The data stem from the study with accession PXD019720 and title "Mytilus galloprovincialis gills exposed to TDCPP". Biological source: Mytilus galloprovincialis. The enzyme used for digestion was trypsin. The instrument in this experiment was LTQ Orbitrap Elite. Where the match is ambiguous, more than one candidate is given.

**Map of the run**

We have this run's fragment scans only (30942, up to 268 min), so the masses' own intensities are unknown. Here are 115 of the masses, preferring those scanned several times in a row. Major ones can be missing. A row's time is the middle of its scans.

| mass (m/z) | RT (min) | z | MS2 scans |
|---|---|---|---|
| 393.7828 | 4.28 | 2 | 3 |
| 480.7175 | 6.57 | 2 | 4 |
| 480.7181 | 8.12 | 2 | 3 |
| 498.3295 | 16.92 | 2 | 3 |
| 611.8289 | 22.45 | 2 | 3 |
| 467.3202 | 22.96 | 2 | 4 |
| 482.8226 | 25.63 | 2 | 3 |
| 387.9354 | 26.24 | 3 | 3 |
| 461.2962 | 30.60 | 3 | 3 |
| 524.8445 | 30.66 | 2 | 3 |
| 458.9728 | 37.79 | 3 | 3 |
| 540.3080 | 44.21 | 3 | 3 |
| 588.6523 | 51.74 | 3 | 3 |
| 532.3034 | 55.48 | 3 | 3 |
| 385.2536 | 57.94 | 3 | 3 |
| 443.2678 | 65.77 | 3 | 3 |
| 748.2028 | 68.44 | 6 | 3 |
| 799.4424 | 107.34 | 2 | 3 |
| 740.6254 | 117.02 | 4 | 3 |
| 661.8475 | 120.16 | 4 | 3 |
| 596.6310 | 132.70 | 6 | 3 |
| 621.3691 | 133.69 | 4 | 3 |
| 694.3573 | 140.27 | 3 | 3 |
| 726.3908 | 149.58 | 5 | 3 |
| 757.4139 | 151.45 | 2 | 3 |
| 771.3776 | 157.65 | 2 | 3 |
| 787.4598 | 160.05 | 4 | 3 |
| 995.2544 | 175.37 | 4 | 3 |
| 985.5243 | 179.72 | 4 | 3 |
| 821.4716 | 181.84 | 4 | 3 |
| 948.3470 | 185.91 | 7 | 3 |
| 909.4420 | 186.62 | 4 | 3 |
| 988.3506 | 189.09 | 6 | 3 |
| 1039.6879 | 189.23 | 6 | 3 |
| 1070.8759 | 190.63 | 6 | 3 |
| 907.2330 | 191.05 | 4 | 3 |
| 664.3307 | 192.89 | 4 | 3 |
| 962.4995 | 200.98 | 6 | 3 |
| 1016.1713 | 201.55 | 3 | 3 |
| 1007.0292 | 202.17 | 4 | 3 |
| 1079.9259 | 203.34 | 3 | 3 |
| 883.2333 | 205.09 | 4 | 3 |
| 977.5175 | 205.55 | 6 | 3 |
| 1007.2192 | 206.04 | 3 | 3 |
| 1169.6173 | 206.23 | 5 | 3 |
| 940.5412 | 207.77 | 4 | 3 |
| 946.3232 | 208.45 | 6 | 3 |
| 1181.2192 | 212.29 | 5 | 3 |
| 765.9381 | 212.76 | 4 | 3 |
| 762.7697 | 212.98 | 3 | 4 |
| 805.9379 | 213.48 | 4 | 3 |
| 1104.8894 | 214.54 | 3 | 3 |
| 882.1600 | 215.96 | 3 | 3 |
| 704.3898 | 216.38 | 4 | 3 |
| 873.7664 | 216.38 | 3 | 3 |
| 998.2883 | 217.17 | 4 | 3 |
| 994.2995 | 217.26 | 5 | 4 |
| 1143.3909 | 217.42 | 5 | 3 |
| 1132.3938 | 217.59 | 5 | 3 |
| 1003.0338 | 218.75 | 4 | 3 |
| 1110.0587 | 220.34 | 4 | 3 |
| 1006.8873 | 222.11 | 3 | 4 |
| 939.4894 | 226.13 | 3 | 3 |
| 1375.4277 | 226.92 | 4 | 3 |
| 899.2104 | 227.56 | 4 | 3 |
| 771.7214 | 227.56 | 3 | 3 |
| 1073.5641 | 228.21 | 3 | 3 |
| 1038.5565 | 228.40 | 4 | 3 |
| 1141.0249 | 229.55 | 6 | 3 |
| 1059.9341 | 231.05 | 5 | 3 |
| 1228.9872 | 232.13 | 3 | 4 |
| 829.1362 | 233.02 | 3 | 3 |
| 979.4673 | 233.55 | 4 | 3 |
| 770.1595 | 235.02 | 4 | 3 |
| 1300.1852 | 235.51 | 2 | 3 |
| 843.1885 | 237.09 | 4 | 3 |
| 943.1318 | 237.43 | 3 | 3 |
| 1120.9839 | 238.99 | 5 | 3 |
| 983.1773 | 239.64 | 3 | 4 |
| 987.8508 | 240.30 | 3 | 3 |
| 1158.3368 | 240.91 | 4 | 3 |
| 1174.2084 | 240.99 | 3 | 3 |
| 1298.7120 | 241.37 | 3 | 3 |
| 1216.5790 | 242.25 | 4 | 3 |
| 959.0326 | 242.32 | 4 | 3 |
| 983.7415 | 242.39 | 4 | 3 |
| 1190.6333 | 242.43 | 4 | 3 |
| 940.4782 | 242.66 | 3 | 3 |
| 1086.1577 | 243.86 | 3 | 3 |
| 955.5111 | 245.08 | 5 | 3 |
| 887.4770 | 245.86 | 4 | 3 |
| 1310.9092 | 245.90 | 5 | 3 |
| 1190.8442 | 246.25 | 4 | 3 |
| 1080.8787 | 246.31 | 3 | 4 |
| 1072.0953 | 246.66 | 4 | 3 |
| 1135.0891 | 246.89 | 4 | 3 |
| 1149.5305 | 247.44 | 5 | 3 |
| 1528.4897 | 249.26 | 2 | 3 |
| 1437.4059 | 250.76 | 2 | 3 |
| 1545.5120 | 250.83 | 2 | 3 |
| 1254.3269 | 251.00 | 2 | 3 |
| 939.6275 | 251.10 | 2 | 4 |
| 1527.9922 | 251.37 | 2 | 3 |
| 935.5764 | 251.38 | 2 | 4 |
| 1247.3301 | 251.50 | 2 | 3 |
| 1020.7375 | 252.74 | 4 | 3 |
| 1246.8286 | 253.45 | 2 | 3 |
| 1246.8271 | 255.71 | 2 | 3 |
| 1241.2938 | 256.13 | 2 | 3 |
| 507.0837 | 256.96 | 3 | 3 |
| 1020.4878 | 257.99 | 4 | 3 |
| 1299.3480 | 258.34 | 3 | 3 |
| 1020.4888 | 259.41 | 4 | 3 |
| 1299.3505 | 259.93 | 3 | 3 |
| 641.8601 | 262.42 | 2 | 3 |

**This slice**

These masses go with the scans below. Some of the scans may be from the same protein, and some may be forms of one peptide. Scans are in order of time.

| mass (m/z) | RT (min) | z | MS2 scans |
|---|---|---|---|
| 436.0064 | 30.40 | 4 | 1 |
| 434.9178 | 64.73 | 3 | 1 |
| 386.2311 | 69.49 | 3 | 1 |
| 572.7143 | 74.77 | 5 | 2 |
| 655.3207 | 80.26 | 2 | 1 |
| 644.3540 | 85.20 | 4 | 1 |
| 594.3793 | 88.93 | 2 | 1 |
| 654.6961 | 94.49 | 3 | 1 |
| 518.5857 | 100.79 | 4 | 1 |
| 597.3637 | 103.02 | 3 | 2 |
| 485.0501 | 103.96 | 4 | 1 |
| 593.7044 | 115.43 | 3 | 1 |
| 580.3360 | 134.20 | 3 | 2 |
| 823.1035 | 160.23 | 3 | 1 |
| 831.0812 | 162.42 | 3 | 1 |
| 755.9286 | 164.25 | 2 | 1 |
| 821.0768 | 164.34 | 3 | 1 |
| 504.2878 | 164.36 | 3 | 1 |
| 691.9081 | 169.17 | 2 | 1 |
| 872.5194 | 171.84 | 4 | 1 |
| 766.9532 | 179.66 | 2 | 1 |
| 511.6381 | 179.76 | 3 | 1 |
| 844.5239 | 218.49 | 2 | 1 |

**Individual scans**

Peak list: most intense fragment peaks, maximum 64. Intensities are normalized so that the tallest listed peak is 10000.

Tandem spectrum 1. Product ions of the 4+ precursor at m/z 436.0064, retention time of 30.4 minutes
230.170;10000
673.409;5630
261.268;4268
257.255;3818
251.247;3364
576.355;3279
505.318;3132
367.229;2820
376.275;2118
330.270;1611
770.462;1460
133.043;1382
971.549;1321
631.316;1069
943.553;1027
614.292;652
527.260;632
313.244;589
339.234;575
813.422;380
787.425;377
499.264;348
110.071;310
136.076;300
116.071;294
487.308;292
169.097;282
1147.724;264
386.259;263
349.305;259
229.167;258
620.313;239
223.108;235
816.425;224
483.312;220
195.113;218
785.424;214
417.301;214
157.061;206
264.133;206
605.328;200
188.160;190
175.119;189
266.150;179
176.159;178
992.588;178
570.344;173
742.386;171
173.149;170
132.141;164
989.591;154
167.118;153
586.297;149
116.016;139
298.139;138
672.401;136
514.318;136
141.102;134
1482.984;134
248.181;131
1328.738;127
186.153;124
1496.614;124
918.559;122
Matched peaks:
376.275  y1
505.318  y2
576.355  y3
673.409  y4
770.462  y5
367.229  b1
527.260  b2
264.133  b2 2+
614.292  b3
971.549  b4
487.308  y2-H2O
339.234  a1
499.264  a2
586.297  a3
943.553  a4
266.150  int. PPA
298.139  int. PAE
605.328  int. C[+57.0215]SK[+229.1629]
110.071  immonium H
133.043  immonium C(cam)
230.170  tag ion
Candidate peptides:
1. [+229.1629]-HC[+57.0215]SK[+229.1629]PPAEK[+229.1629]	firm

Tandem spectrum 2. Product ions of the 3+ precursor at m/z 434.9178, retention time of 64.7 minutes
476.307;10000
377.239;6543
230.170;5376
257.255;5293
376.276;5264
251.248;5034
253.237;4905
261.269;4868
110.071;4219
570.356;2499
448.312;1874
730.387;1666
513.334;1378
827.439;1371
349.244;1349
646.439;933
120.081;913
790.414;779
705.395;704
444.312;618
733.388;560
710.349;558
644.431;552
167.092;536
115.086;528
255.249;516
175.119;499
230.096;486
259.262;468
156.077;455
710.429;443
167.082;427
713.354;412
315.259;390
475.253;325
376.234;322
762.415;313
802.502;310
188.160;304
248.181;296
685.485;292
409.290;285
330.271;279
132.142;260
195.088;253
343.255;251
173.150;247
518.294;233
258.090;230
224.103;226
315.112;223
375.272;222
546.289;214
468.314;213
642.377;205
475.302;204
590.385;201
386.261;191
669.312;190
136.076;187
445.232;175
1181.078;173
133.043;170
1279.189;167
Matched peaks:
376.276  y1
513.334  y2
570.356  y3
730.387  y4
827.439  y5
377.239  b1
476.307  b2
733.388  b4
790.414  b5
713.354  y4-NH3
349.244  a1
448.312  a2
705.395  a4
762.415  a5
167.092  int. GH-CO
195.088  int. GH
230.096  int. PC[+57.0215]-CO
258.090  int. PC[+57.0215]
315.112  int. PC[+57.0215]G
110.071  immonium H
120.081  immonium F
133.043  immonium C(cam)
230.170  tag ion
Candidate peptides:
1. [+229.1629]-FVPC[+57.0215]GHK[+229.1629]	firm

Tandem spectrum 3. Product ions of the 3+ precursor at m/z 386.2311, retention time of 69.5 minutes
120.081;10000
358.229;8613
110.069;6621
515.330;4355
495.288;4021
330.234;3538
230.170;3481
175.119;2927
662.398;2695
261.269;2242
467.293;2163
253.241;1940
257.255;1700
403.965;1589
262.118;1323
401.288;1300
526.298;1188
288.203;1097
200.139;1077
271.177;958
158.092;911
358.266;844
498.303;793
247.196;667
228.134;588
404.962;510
Matched peaks:
175.119  y1
288.203  y2
401.288  y3
515.330  y4
662.398  y5
358.229  b1
495.288  b2
158.092  y1-NH3
271.177  y2-NH3
498.303  y4-NH3
330.234  a1
467.293  a2
200.139  int. NL-CO
228.134  int. NL
262.118  int. FN
110.069  immonium H
120.081  immonium F
230.170  tag ion
Candidate peptides:
1. [+229.1629]-QHFNLLR	firm

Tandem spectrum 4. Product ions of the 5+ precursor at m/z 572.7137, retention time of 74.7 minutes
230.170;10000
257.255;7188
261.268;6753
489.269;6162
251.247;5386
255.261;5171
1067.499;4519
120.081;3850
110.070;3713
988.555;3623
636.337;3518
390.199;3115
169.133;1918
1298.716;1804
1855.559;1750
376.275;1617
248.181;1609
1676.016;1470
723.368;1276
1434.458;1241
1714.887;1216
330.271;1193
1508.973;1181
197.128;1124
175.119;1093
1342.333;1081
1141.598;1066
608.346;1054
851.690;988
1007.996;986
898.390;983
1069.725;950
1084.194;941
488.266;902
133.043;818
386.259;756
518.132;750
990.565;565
Matched peaks:
175.119  y1
988.555  y6
1298.716  y9
390.199  b1
489.269  b2
636.337  b3
723.368  b4
1067.499  b7
608.346  a3
110.070  immonium H
120.081  immonium F
133.043  immonium C(cam)
230.170  tag ion
Candidate peptides:
1. [+229.1629]-C[+57.0215]VFSTQDHK[+229.1629]PVNPTEK[+229.1629]ER	good

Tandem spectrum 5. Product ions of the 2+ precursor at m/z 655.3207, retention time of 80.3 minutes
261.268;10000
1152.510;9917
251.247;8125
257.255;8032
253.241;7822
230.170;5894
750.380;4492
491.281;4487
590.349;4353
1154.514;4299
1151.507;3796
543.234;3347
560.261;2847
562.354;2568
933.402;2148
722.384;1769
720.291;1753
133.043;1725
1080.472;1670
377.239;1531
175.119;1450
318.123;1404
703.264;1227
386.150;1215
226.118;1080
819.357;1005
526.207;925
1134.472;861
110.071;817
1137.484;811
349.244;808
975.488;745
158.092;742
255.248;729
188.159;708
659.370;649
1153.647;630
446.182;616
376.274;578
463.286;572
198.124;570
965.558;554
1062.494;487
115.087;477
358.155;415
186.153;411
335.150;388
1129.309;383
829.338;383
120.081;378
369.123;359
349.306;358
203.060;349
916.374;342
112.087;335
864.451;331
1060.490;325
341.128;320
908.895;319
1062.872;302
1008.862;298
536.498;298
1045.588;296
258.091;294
Matched peaks:
175.119  y1
335.150  y2
560.261  y4
720.291  y5
819.357  y6
933.402  y7
377.239  b1
491.281  b2
590.349  b3
750.380  b4
975.488  b6
158.092  y1-NH3
318.123  y2-NH3
446.182  y3-NH3
543.234  y4-NH3
703.264  y5-NH3
916.374  y7-NH3
349.244  a1
463.286  a2
562.354  a3
722.384  a4
386.150  int. C[+57.0215]PQ
112.087  immonium R-NH3
120.081  immonium F
133.043  immonium C(cam)
230.170  tag ion
Candidate peptides:
1. [+229.1629]-FNVC[+57.0215]PQC[+57.0215]R	firm

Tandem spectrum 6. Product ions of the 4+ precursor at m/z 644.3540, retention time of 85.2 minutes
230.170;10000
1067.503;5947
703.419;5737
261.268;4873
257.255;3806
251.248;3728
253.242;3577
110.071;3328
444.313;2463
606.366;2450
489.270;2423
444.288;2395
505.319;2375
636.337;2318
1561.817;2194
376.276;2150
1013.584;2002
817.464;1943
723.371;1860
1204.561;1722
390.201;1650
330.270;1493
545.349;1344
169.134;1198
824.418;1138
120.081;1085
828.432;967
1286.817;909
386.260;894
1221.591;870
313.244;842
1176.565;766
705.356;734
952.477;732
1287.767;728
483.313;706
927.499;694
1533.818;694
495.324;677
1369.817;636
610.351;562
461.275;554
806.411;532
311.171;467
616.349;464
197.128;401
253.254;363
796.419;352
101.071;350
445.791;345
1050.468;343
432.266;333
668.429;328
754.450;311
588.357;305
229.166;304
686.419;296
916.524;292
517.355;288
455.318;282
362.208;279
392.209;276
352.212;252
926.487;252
Against scan 4, this peptide measures about 285.15 Da lighter. The peaks in common include scan 4's b1, b2, b3, b4 and b7. Shifted by that mass: scan 4's y6 to 703.419 (y4 here), y9 to 1013.584 (y7 here).
Matched peaks:
376.276  y1
505.319  y2
606.366  y3
703.419  y4
352.212  y4 2+
817.464  y5
916.524  y6
1013.584  y7
754.450  y9 2+
390.201  b1
489.270  b2
636.337  b3
723.371  b4
824.418  b5
952.477  b6
1067.503  b7
1204.561  b8
1561.817  b9
588.357  y3-H2O
705.356  b4-H2O
806.411  b5-H2O
1050.468  b7-NH3
927.499  b12-H2O 2+
362.208  a1
461.275  a2
796.419  a5
1176.565  a8
1533.818  a9
169.134  int. PV-CO
197.128  int. PV
311.171  int. PVN
455.318  int. K[+229.1629]P
495.324  int. HK[+229.1629]
610.351  int. DHK[+229.1629]
668.429  int. K[+229.1629]PVN
101.071  immonium Q
110.071  immonium H
120.081  immonium F
230.170  tag ion
Candidate peptides:
1. [+229.1629]-C[+57.0215]VFSTQDHK[+229.1629]PVNPTEK[+229.1629]	firm

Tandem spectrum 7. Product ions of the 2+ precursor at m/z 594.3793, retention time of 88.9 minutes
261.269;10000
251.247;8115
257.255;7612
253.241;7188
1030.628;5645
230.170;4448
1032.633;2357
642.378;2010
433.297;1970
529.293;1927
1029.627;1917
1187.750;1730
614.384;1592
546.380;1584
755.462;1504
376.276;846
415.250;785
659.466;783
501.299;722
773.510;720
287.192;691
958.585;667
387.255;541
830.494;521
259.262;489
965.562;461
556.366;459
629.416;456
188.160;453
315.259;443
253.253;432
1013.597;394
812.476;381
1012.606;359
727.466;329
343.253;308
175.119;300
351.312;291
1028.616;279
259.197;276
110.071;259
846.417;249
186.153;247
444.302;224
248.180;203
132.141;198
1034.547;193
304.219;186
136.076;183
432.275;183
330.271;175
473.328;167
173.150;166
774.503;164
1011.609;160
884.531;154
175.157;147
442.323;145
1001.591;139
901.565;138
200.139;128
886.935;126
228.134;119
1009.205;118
Matched peaks:
376.276  y1
433.297  y2
546.380  y3
659.466  y4
773.510  y5
387.255  y5 2+
901.565  y6
287.192  b1
415.250  b2
529.293  b3
642.378  b4
755.462  b5
812.476  b6
259.197  a1
501.299  a3
614.384  a4
727.466  a5
1187.750  prec
230.170  tag ion
Candidate peptides:
1. [+229.1629]-GQNLLGK[+229.1629]	firm

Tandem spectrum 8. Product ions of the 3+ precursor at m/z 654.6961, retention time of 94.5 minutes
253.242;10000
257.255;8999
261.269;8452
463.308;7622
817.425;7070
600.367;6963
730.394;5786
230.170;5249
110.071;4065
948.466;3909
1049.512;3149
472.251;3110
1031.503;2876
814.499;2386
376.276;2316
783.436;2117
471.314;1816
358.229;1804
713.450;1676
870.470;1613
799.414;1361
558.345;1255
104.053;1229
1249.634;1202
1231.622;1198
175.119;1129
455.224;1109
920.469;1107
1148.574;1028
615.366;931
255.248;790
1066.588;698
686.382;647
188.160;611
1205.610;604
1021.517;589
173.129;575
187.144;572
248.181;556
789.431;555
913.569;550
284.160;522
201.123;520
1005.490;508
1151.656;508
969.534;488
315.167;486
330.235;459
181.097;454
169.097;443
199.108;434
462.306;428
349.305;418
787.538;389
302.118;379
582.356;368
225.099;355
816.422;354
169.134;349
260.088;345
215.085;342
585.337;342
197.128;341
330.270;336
Matched peaks:
376.276  y1
463.308  y2
600.367  y3
713.450  y4
814.499  y5
913.569  y6
358.229  b1
471.314  b2
558.345  b3
615.366  b4
730.394  b5
817.425  b6
948.466  b7
1049.512  b8
1148.574  b9
1249.634  b10
582.356  y3-H2O
799.414  b6-H2O
1031.503  b8-H2O
1231.622  b10-H2O
330.235  a1
789.431  a6
920.469  a7
1021.517  a8
173.129  int. IS-CO
201.123  int. IS
225.099  int. HS
260.088  int. SGD
104.053  immonium M
110.071  immonium H
230.170  tag ion
Candidate peptides:
1. [+229.1629]-QISGDSMTVTIHSK[+229.1629]	firm

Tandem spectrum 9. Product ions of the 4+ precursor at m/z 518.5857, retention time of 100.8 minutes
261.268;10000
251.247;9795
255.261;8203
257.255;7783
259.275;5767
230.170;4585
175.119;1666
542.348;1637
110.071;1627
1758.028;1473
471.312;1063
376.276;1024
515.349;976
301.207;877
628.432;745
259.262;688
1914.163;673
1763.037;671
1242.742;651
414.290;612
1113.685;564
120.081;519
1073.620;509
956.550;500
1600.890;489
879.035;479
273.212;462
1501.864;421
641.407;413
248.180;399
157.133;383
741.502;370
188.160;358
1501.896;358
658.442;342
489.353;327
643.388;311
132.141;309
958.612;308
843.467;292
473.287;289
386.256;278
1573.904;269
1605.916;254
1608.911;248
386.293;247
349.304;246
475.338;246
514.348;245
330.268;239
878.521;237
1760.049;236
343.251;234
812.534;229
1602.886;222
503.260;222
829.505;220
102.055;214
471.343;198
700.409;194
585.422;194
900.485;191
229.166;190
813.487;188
Matched peaks:
175.119  y1
958.612  y6
301.207  b1
414.290  b2
471.312  b3
542.348  b4
1242.742  b8
515.349  y2-NH3
628.432  y3-NH3
273.212  a1
386.293  a2
102.055  immonium E
230.170  tag ion
Candidate peptides:
1. [+229.1629]-AIGAVK[+229.1629]DEALIK[+229.1629]R	good

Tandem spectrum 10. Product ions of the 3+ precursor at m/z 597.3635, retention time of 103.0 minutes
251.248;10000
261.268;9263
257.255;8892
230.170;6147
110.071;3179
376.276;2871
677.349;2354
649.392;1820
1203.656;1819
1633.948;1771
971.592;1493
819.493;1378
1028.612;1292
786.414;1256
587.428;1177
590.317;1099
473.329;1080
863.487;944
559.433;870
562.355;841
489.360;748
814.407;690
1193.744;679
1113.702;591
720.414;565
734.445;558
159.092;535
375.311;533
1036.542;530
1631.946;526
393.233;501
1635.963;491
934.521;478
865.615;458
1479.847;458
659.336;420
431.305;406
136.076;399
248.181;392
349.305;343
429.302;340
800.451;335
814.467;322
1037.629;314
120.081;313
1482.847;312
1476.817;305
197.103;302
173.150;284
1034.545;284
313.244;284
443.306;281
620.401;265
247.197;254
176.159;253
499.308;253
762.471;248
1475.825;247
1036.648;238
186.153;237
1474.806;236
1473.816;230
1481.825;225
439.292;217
Matched peaks:
376.276  y1
562.355  y2
649.392  y3
762.471  y4
819.493  y5
934.521  y6
1203.656  y9
587.428  b1
971.592  b5
1028.612  b6
559.433  a1
159.092  immonium W
230.170  tag ion
Candidate peptides:
1. [+229.1629]-K[+229.1629]PTADGISWK[+229.1629]	firm

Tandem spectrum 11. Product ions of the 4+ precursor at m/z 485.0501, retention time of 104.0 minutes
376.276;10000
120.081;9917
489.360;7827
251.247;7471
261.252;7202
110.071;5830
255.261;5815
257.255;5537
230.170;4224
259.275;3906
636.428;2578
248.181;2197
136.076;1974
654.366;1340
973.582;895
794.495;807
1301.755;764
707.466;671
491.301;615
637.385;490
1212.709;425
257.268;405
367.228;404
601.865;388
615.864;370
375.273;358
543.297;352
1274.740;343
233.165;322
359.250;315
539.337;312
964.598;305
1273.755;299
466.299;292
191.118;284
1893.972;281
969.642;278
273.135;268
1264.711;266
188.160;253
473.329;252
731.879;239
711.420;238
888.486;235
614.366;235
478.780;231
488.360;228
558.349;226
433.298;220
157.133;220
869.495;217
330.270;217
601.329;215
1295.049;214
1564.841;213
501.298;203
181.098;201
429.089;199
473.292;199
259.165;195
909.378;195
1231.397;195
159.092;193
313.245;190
Matched peaks:
376.276  y1
489.360  y2
636.428  y3
707.466  y4
794.495  y5
964.598  y7
501.298  b2
973.582  b4
615.864  b7 2+
1301.755  b8
359.250  y1-NH3
478.780  b4-NH3 2+
1212.709  b7-H2O
1273.755  a8
120.081  immonium F
230.170  tag ion
Candidate peptides:
1. [+229.1629]-RDK[+229.1629]DAVSAFLK[+229.1629]	firm

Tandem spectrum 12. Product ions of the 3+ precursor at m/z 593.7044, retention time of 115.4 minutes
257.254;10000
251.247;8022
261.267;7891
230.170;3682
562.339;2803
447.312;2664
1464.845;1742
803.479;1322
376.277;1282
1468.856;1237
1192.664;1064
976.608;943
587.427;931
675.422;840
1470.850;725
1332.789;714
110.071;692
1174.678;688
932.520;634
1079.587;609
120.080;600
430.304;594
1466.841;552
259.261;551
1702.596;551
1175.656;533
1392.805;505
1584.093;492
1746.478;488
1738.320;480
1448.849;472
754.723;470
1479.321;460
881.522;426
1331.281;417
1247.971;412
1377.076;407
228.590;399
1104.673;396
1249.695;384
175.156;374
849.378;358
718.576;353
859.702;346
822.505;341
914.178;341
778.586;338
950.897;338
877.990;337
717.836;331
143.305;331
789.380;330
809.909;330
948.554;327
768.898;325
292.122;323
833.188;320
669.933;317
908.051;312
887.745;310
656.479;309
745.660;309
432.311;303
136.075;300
Matched peaks:
376.277  y1
447.312  y2
562.339  y3
675.422  y4
803.479  y5
932.520  y6
1079.587  y7
1192.664  y8
587.427  b1
976.608  b4
1104.673  b5
1332.789  b7
1175.656  y8-NH3
120.080  immonium F
230.170  tag ion
Candidate peptides:
1. [+229.1629]-K[+229.1629]LFEQIDAK[+229.1629]	firm

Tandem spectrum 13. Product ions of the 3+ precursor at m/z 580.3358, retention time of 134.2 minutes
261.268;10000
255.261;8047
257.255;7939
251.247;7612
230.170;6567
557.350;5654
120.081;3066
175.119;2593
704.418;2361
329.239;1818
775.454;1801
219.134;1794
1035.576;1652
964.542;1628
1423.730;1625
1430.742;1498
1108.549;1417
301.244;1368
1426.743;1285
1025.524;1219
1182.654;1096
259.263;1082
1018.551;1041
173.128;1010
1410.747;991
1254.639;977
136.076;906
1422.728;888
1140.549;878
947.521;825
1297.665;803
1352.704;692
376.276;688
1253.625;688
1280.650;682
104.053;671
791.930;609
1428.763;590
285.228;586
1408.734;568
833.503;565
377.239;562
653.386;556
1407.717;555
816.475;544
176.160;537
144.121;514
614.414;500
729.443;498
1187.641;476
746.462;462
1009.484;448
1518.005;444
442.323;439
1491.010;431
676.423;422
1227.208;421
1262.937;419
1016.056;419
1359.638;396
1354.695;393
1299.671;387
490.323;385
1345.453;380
Matched peaks:
175.119  y1
746.462  y4
833.503  y5
964.542  y6
1035.576  y7
1182.654  y8
1297.665  y9
1410.747  y10
329.239  b1
442.323  b2
557.350  b3
704.418  b4
775.454  b5
1108.549  b8
614.414  y3-NH3
729.443  y4-NH3
816.475  y5-NH3
947.521  y6-NH3
1018.551  y7-NH3
1280.650  y9-NH3
301.244  a1
676.423  a4
104.053  immonium M
120.081  immonium F
230.170  tag ion
Candidate peptides:
1. [+229.1629]-VLDFAMSDK[+229.1629]VR	firm

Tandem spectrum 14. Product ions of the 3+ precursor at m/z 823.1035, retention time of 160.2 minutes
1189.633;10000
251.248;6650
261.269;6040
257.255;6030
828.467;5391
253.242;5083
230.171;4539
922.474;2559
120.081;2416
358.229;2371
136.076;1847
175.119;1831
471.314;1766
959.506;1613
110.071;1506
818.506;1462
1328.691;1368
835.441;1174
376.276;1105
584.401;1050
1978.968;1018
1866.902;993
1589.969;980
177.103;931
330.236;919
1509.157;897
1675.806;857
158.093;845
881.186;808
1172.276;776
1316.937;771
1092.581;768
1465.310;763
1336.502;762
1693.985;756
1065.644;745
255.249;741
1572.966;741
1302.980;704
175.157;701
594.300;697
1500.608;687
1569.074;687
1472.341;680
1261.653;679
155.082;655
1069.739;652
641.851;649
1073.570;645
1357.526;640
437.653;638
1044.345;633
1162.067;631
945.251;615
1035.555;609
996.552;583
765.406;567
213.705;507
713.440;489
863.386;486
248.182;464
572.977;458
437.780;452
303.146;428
Matched peaks:
175.119  y1
594.300  y6
835.441  y9
922.474  y10
1035.555  y11
1092.581  y12
1189.633  y13
358.229  b1
471.314  b2
584.401  b3
713.440  b4
828.467  b5
959.506  b6
1073.570  b19 2+
158.093  y1-NH3
1978.968  y19-H2O
1261.653  b8-NH3
330.236  a1
155.082  int. PG
120.081  immonium F
136.076  immonium Y
230.171  tag ion
Candidate peptides:
1. [+229.1629]-QLLEDMYRPGLSAGISGAGFR	firm

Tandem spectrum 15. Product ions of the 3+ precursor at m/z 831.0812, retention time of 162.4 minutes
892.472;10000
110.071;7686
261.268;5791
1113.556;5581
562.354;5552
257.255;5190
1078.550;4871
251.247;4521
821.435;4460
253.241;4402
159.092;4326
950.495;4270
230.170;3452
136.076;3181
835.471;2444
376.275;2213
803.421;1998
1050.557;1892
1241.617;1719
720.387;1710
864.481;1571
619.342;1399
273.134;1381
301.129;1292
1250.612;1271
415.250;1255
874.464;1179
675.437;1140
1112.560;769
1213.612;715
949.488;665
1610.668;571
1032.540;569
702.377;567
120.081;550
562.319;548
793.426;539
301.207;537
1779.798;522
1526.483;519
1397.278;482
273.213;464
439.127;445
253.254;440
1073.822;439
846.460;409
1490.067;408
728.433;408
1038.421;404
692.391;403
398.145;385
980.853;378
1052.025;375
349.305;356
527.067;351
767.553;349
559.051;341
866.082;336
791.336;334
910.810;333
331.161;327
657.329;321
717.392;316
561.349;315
Matched peaks:
376.275  y1
562.354  y2
675.437  y3
835.471  y4
950.495  y5
1113.556  y6
1250.612  y7
301.207  b1
415.250  b2
562.319  b3
619.342  b4
720.387  b5
821.435  b6
892.472  b7
1078.550  b8
1241.617  b9
702.377  b5-H2O
803.421  b6-H2O
874.464  b7-H2O
273.213  a1
692.391  a5
864.481  a7
1050.557  a8
1213.612  a9
273.134  int. YH-CO
301.129  int. YH
331.161  int. GTTA
439.127  int. YDC[+57.0215]
110.071  immonium H
120.081  immonium F
136.076  immonium Y
159.092  immonium W
230.170  tag ion
Candidate peptides:
1. [+229.1629]-ANFGTTAWYHYDC[+57.0215]IWK[+229.1629]	firm

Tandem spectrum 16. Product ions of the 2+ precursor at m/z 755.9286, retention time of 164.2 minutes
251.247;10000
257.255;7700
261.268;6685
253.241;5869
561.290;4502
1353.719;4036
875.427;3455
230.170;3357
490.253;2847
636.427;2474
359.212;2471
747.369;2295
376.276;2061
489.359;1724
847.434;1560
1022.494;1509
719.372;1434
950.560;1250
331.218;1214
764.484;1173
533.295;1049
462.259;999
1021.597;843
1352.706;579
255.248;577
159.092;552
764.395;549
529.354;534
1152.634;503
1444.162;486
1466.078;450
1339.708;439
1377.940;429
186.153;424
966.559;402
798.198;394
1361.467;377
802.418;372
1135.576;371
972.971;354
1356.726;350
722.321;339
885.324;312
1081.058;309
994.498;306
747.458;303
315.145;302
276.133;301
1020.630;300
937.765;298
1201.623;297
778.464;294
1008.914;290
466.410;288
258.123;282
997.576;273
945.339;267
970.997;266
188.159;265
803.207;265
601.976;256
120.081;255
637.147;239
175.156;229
Matched peaks:
376.276  y1
489.359  y2
636.427  y3
764.484  y4
950.560  y5
1021.597  y6
1152.634  y7
359.212  b1
490.253  b2
561.290  b3
747.369  b4
875.427  b5
1022.494  b6
1135.576  b7
747.458  y4-NH3
331.218  a1
462.259  a2
533.295  a3
719.372  a4
847.434  a5
994.498  a6
120.081  immonium F
159.092  immonium W
230.170  tag ion
Candidate peptides:
1. [+229.1629]-EMAWQFLK[+229.1629]	firm

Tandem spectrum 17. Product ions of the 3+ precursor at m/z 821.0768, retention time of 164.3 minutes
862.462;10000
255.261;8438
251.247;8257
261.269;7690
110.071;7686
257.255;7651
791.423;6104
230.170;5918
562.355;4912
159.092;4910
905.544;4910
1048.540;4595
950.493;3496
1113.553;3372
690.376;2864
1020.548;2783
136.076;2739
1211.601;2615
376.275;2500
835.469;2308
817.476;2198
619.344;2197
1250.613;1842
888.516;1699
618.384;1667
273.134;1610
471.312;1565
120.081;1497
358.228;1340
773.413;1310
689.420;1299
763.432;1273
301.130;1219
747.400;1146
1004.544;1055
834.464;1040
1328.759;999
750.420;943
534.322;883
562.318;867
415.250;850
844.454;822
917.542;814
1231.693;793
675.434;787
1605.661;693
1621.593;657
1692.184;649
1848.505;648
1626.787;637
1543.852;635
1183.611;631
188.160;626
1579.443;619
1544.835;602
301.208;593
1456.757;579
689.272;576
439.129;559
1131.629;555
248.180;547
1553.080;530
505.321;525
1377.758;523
Matched peaks:
376.275  y1
562.355  y2
675.434  y3
835.469  y4
950.493  y5
1113.553  y6
1250.613  y7
301.208  b1
415.250  b2
562.318  b3
619.344  b4
690.376  b5
791.423  b6
862.462  b7
1048.540  b8
1211.601  b9
773.413  b6-H2O
844.454  b7-H2O
534.322  a3
763.432  a6
834.464  a7
1020.548  a8
1183.611  a9
273.134  int. YH-CO
301.130  int. YH
439.129  int. YDC[+57.0215]
110.071  immonium H
120.081  immonium F
136.076  immonium Y
159.092  immonium W
230.170  tag ion
Candidate peptides:
1. [+229.1629]-ANFGATAWYHYDC[+57.0215]IWK[+229.1629]	firm
Apparently also in the isolation window: [+229.1629]-QLFAQVTNPPIDPFREK[+229.1629]/3 at m/z 820.13, with b2 471.312, y2 505.321, b3 618.384, b4 689.420, b5 817.476, y5 905.544, b8 1131.629

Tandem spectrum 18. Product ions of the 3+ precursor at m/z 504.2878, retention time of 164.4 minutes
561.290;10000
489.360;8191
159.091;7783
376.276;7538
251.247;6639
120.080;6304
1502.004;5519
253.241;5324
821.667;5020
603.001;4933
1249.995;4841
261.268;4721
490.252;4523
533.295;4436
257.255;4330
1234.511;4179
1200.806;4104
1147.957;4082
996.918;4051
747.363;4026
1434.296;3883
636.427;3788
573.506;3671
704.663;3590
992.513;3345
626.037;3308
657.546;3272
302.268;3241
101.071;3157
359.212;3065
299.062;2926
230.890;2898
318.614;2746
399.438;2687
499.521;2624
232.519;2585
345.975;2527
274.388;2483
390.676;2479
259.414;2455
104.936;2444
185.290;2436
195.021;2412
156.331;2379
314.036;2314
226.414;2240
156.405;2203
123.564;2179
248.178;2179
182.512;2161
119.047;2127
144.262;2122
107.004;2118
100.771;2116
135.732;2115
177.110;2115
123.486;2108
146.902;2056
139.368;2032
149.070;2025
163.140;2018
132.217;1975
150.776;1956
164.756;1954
Same neutral mass as scan 16, in a different charge state and at about the same time. The peaks in common include that scan's b1, b2, b3, b4, y1, y2 and y3.
Matched peaks:
376.276  y1
489.360  y2
636.427  y3
359.212  b1
490.252  b2
561.290  b3
747.363  b4
533.295  a3
101.071  immonium Q
120.080  immonium F
159.091  immonium W
Candidate peptides:
1. [+229.1629]-EMAWQFLK[+229.1629]	firm

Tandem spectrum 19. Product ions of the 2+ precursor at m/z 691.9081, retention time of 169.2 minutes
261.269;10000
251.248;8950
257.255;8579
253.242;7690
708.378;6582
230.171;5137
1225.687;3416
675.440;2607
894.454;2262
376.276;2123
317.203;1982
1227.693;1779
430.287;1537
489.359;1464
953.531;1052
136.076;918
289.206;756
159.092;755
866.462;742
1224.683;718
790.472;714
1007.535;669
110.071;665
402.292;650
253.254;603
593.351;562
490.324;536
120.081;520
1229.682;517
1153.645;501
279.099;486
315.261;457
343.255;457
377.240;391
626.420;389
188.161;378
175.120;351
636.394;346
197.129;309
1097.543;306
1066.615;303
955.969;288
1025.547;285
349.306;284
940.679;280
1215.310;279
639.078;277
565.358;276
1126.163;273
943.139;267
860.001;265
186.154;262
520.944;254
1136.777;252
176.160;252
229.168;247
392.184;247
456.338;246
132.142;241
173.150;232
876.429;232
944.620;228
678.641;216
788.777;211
Matched peaks:
376.276  y1
489.359  y2
675.440  y3
790.472  y4
953.531  y5
1066.615  y6
317.203  b1
430.287  b2
593.351  b3
708.378  b4
894.454  b5
1007.535  b6
289.206  a1
402.292  a2
565.358  a3
866.462  a5
392.184  int. LYD
136.076  immonium Y
159.092  immonium W
230.171  tag ion
Candidate peptides:
1. [+229.1629]-SLYDWLK[+229.1629]	firm

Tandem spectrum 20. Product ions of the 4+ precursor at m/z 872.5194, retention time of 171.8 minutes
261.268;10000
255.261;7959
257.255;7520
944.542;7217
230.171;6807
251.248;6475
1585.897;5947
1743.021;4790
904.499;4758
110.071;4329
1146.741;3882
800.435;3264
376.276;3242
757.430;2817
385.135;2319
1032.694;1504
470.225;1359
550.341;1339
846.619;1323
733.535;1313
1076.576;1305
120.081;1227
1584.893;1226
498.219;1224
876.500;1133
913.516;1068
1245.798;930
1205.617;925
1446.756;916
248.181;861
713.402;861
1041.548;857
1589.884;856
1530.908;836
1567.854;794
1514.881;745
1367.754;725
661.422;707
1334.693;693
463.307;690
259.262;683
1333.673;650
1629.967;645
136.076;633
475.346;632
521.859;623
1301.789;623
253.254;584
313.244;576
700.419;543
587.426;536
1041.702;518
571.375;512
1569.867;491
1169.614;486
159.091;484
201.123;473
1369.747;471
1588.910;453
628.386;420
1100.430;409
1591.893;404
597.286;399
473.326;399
Matched peaks:
376.276  y1
475.346  y2
661.422  y3
944.542  y6
1301.789  y7
1514.881  y9
587.426  b1
1041.702  b5
1530.908  b10
1629.967  b11
159.091  immonium W
230.171  tag ion
Candidate peptides:
1. [+229.1629]-K[+229.1629]ILLDSTTAEVTLENVK[+229.1629]PGEWVK[+229.1629]	good

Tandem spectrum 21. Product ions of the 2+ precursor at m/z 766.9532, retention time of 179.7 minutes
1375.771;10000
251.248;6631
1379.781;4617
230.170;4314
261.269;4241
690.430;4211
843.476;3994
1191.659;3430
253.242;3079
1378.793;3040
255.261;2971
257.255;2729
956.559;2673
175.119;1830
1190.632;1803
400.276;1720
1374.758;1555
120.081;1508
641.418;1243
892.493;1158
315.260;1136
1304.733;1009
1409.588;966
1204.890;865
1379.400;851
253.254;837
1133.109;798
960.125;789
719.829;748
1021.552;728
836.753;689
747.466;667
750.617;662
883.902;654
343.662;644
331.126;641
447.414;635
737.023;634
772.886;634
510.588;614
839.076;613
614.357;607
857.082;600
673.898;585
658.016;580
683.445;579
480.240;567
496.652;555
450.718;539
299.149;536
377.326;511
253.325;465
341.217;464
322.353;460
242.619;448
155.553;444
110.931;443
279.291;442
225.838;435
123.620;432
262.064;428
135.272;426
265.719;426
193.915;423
Matched peaks:
175.119  y1
690.430  y6
892.493  y8
400.276  b2
641.418  b4
843.476  b6
956.559  b7
315.260  a1
331.126  int. QSD
120.081  immonium F
230.170  tag ion
Candidate peptides:
1. [+229.1629]-LGIQSDLFALAR	firm

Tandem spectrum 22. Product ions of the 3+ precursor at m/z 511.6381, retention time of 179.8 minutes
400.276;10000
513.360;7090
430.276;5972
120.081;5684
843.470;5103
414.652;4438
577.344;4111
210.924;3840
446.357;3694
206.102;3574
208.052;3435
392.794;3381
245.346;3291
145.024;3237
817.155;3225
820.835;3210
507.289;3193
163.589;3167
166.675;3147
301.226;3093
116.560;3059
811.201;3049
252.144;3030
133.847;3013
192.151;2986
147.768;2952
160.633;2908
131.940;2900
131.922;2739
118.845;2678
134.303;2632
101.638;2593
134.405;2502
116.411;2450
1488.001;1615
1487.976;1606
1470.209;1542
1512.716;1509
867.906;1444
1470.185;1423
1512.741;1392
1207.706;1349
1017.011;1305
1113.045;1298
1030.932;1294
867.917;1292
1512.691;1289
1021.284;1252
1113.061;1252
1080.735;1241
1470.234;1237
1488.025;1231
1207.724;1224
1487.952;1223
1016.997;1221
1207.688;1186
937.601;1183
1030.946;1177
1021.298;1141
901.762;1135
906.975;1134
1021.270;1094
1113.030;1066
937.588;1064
Matched peaks:
430.276  y4
577.344  y5
400.276  b2
513.360  b3
843.470  b6
120.081  immonium F
Candidate peptides:
1. [+229.1629]-LGIQSDLFALAR	good

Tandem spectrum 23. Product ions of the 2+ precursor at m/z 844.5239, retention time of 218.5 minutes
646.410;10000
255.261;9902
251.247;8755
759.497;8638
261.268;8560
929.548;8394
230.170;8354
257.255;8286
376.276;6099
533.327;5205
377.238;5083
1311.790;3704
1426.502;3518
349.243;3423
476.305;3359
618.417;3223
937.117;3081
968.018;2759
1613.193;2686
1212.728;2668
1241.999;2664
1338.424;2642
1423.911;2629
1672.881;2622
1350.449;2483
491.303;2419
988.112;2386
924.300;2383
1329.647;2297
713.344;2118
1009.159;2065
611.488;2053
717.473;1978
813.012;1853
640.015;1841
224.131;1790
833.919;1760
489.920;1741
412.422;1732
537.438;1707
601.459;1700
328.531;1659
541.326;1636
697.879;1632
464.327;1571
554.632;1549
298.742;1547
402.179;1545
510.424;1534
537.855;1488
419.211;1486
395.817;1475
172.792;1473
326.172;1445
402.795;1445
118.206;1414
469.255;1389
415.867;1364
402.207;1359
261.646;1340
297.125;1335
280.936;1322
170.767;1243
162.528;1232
Matched peaks:
376.276  y1
491.303  y2
717.473  y4
929.548  y6
1212.728  y9
1311.790  y10
377.238  b1
476.305  b2
533.327  b3
646.410  b4
759.497  b5
349.243  a1
618.417  a4
326.172  int. LPD
230.170  tag ion
Candidate peptides:
1. [+229.1629]-FVGLLPDLLDK[+229.1629]	firm

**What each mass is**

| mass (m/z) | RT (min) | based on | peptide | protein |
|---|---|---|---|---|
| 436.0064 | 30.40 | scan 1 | [+229.1629]-HC[+57.0215]SK[+229.1629]PPAEK[+229.1629] | PARP-type domain-containing protein (A0A8B6FDX7) |
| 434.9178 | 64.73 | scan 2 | [+229.1629]-FVPC[+57.0215]GHK[+229.1629] | RING-type E3 ubiquitin transferase (A0A8B6ES16) |
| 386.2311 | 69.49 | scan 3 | [+229.1629]-QHFNLLR | Pericentriolar material 1 protein (A0A8B6DK06) |
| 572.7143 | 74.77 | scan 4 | [+229.1629]-C[+57.0215]VFSTQDHK[+229.1629]PVNPTEK[+229.1629]ER | Protein phosphatase 1B (A0A8B6FGQ8) |
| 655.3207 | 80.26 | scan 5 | [+229.1629]-FNVC[+57.0215]PQC[+57.0215]R | RING-type E3 ubiquitin transferase (A0A8B6ES16) |
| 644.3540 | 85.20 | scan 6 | [+229.1629]-C[+57.0215]VFSTQDHK[+229.1629]PVNPTEK[+229.1629] | Protein phosphatase 1B (A0A8B6FGQ8) |
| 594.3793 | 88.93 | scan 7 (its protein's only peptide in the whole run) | [+229.1629]-GQNLLGK[+229.1629] | NADAR domain-containing protein (A0A8B6CBF3) (rests on one peptide) |
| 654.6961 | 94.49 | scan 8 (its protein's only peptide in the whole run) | [+229.1629]-QISGDSMTVTIHSK[+229.1629] | Cytosolic fatty-acid binding proteins domain-containing protein (A0A8B6HHV6) (rests on one peptide) |
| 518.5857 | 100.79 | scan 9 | [+229.1629]-AIGAVK[+229.1629]DEALIK[+229.1629]R | Aminopeptidase (A0A8B6D196) |
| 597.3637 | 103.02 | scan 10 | [+229.1629]-K[+229.1629]PTADGISWK[+229.1629] | Uncharacterized protein (A0A8B6CB09) |
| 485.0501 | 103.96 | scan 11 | [+229.1629]-RDK[+229.1629]DAVSAFLK[+229.1629] | Aminopeptidase (A0A8B6D196) |
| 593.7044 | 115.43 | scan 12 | [+229.1629]-K[+229.1629]LFEQIDAK[+229.1629] | Cytosolic nonspecific dipeptidase (A0A8B6FDT4) |
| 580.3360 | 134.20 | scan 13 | [+229.1629]-VLDFAMSDK[+229.1629]VR | Aminopeptidase (A0A8B6D196) |
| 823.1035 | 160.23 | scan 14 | [+229.1629]-QLLEDMYRPGLSAGISGAGFR | Pericentriolar material 1 protein (A0A8B6DK06) |
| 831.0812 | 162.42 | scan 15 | [+229.1629]-ANFGTTAWYHYDC[+57.0215]IWK[+229.1629] | PARP-type domain-containing protein (A0A8B6FDX7) |
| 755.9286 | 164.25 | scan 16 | [+229.1629]-EMAWQFLK[+229.1629] | Aminopeptidase (A0A8B6D196) |
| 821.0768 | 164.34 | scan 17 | [+229.1629]-ANFGATAWYHYDC[+57.0215]IWK[+229.1629] | PARP-type domain-containing protein (A0A8B6FDX7) |
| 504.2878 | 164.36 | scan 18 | [+229.1629]-EMAWQFLK[+229.1629] | Aminopeptidase (A0A8B6D196) |
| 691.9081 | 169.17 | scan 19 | [+229.1629]-SLYDWLK[+229.1629] | Phosphatidylinositol-4,5-bisphosphate 3-kinase (A0A8B6BRR8) |
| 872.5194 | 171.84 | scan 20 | [+229.1629]-K[+229.1629]ILLDSTTAEVTLENVK[+229.1629]PGEWVK[+229.1629] | Aminopeptidase (A0A8B6D196) |
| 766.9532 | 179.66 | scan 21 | [+229.1629]-LGIQSDLFALAR | Aminopeptidase (A0A8B6D196) |
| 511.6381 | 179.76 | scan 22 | [+229.1629]-LGIQSDLFALAR | Aminopeptidase (A0A8B6D196) |
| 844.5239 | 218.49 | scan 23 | [+229.1629]-FVGLLPDLLDK[+229.1629] | Uncharacterized protein (A0A8B6CB09) |

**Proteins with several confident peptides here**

- Scans 1, 15 and 17: 3 peptides of PARP-type domain-containing protein (MGAL_10B084903, A0A8B6FDX7). These scans cover residues 57-72, 162-177 and 216-224 of its 241 residues.
- Scans 2 and 5: 2 peptides of RING-type E3 ubiquitin transferase (MGAL_10B066650, A0A8B6ES16). These scans cover residues 813-819 and 829-836 of its 859 residues.
- Scans 3 and 14: 2 peptides of Pericentriolar material 1 protein (MGAL_10B075933, A0A8B6DK06). These scans cover residues 446-452 and 1241-1261 of its 1646 residues.
- Scans 4 and 6: 2 peptides of Protein phosphatase 1B (MGAL_10B087211, A0A8B6FGQ8). These scans cover residues 164-181 of its 397 residues.
- Scans 9, 11, 13, 16, 18, 20, 21 and 22: 6 peptides of Aminopeptidase (MGAL_10B019629, A0A8B6D196). These scans cover residues 585-607, 643-654, 808-831, 850-857 and 925-935 of its 939 residues.
- Scans 10 and 23: 2 peptides of Uncharacterized protein (MGAL_10B092321A, A0A8B6CB09). These scans cover residues 45-55 and 129-138 of its 479 residues.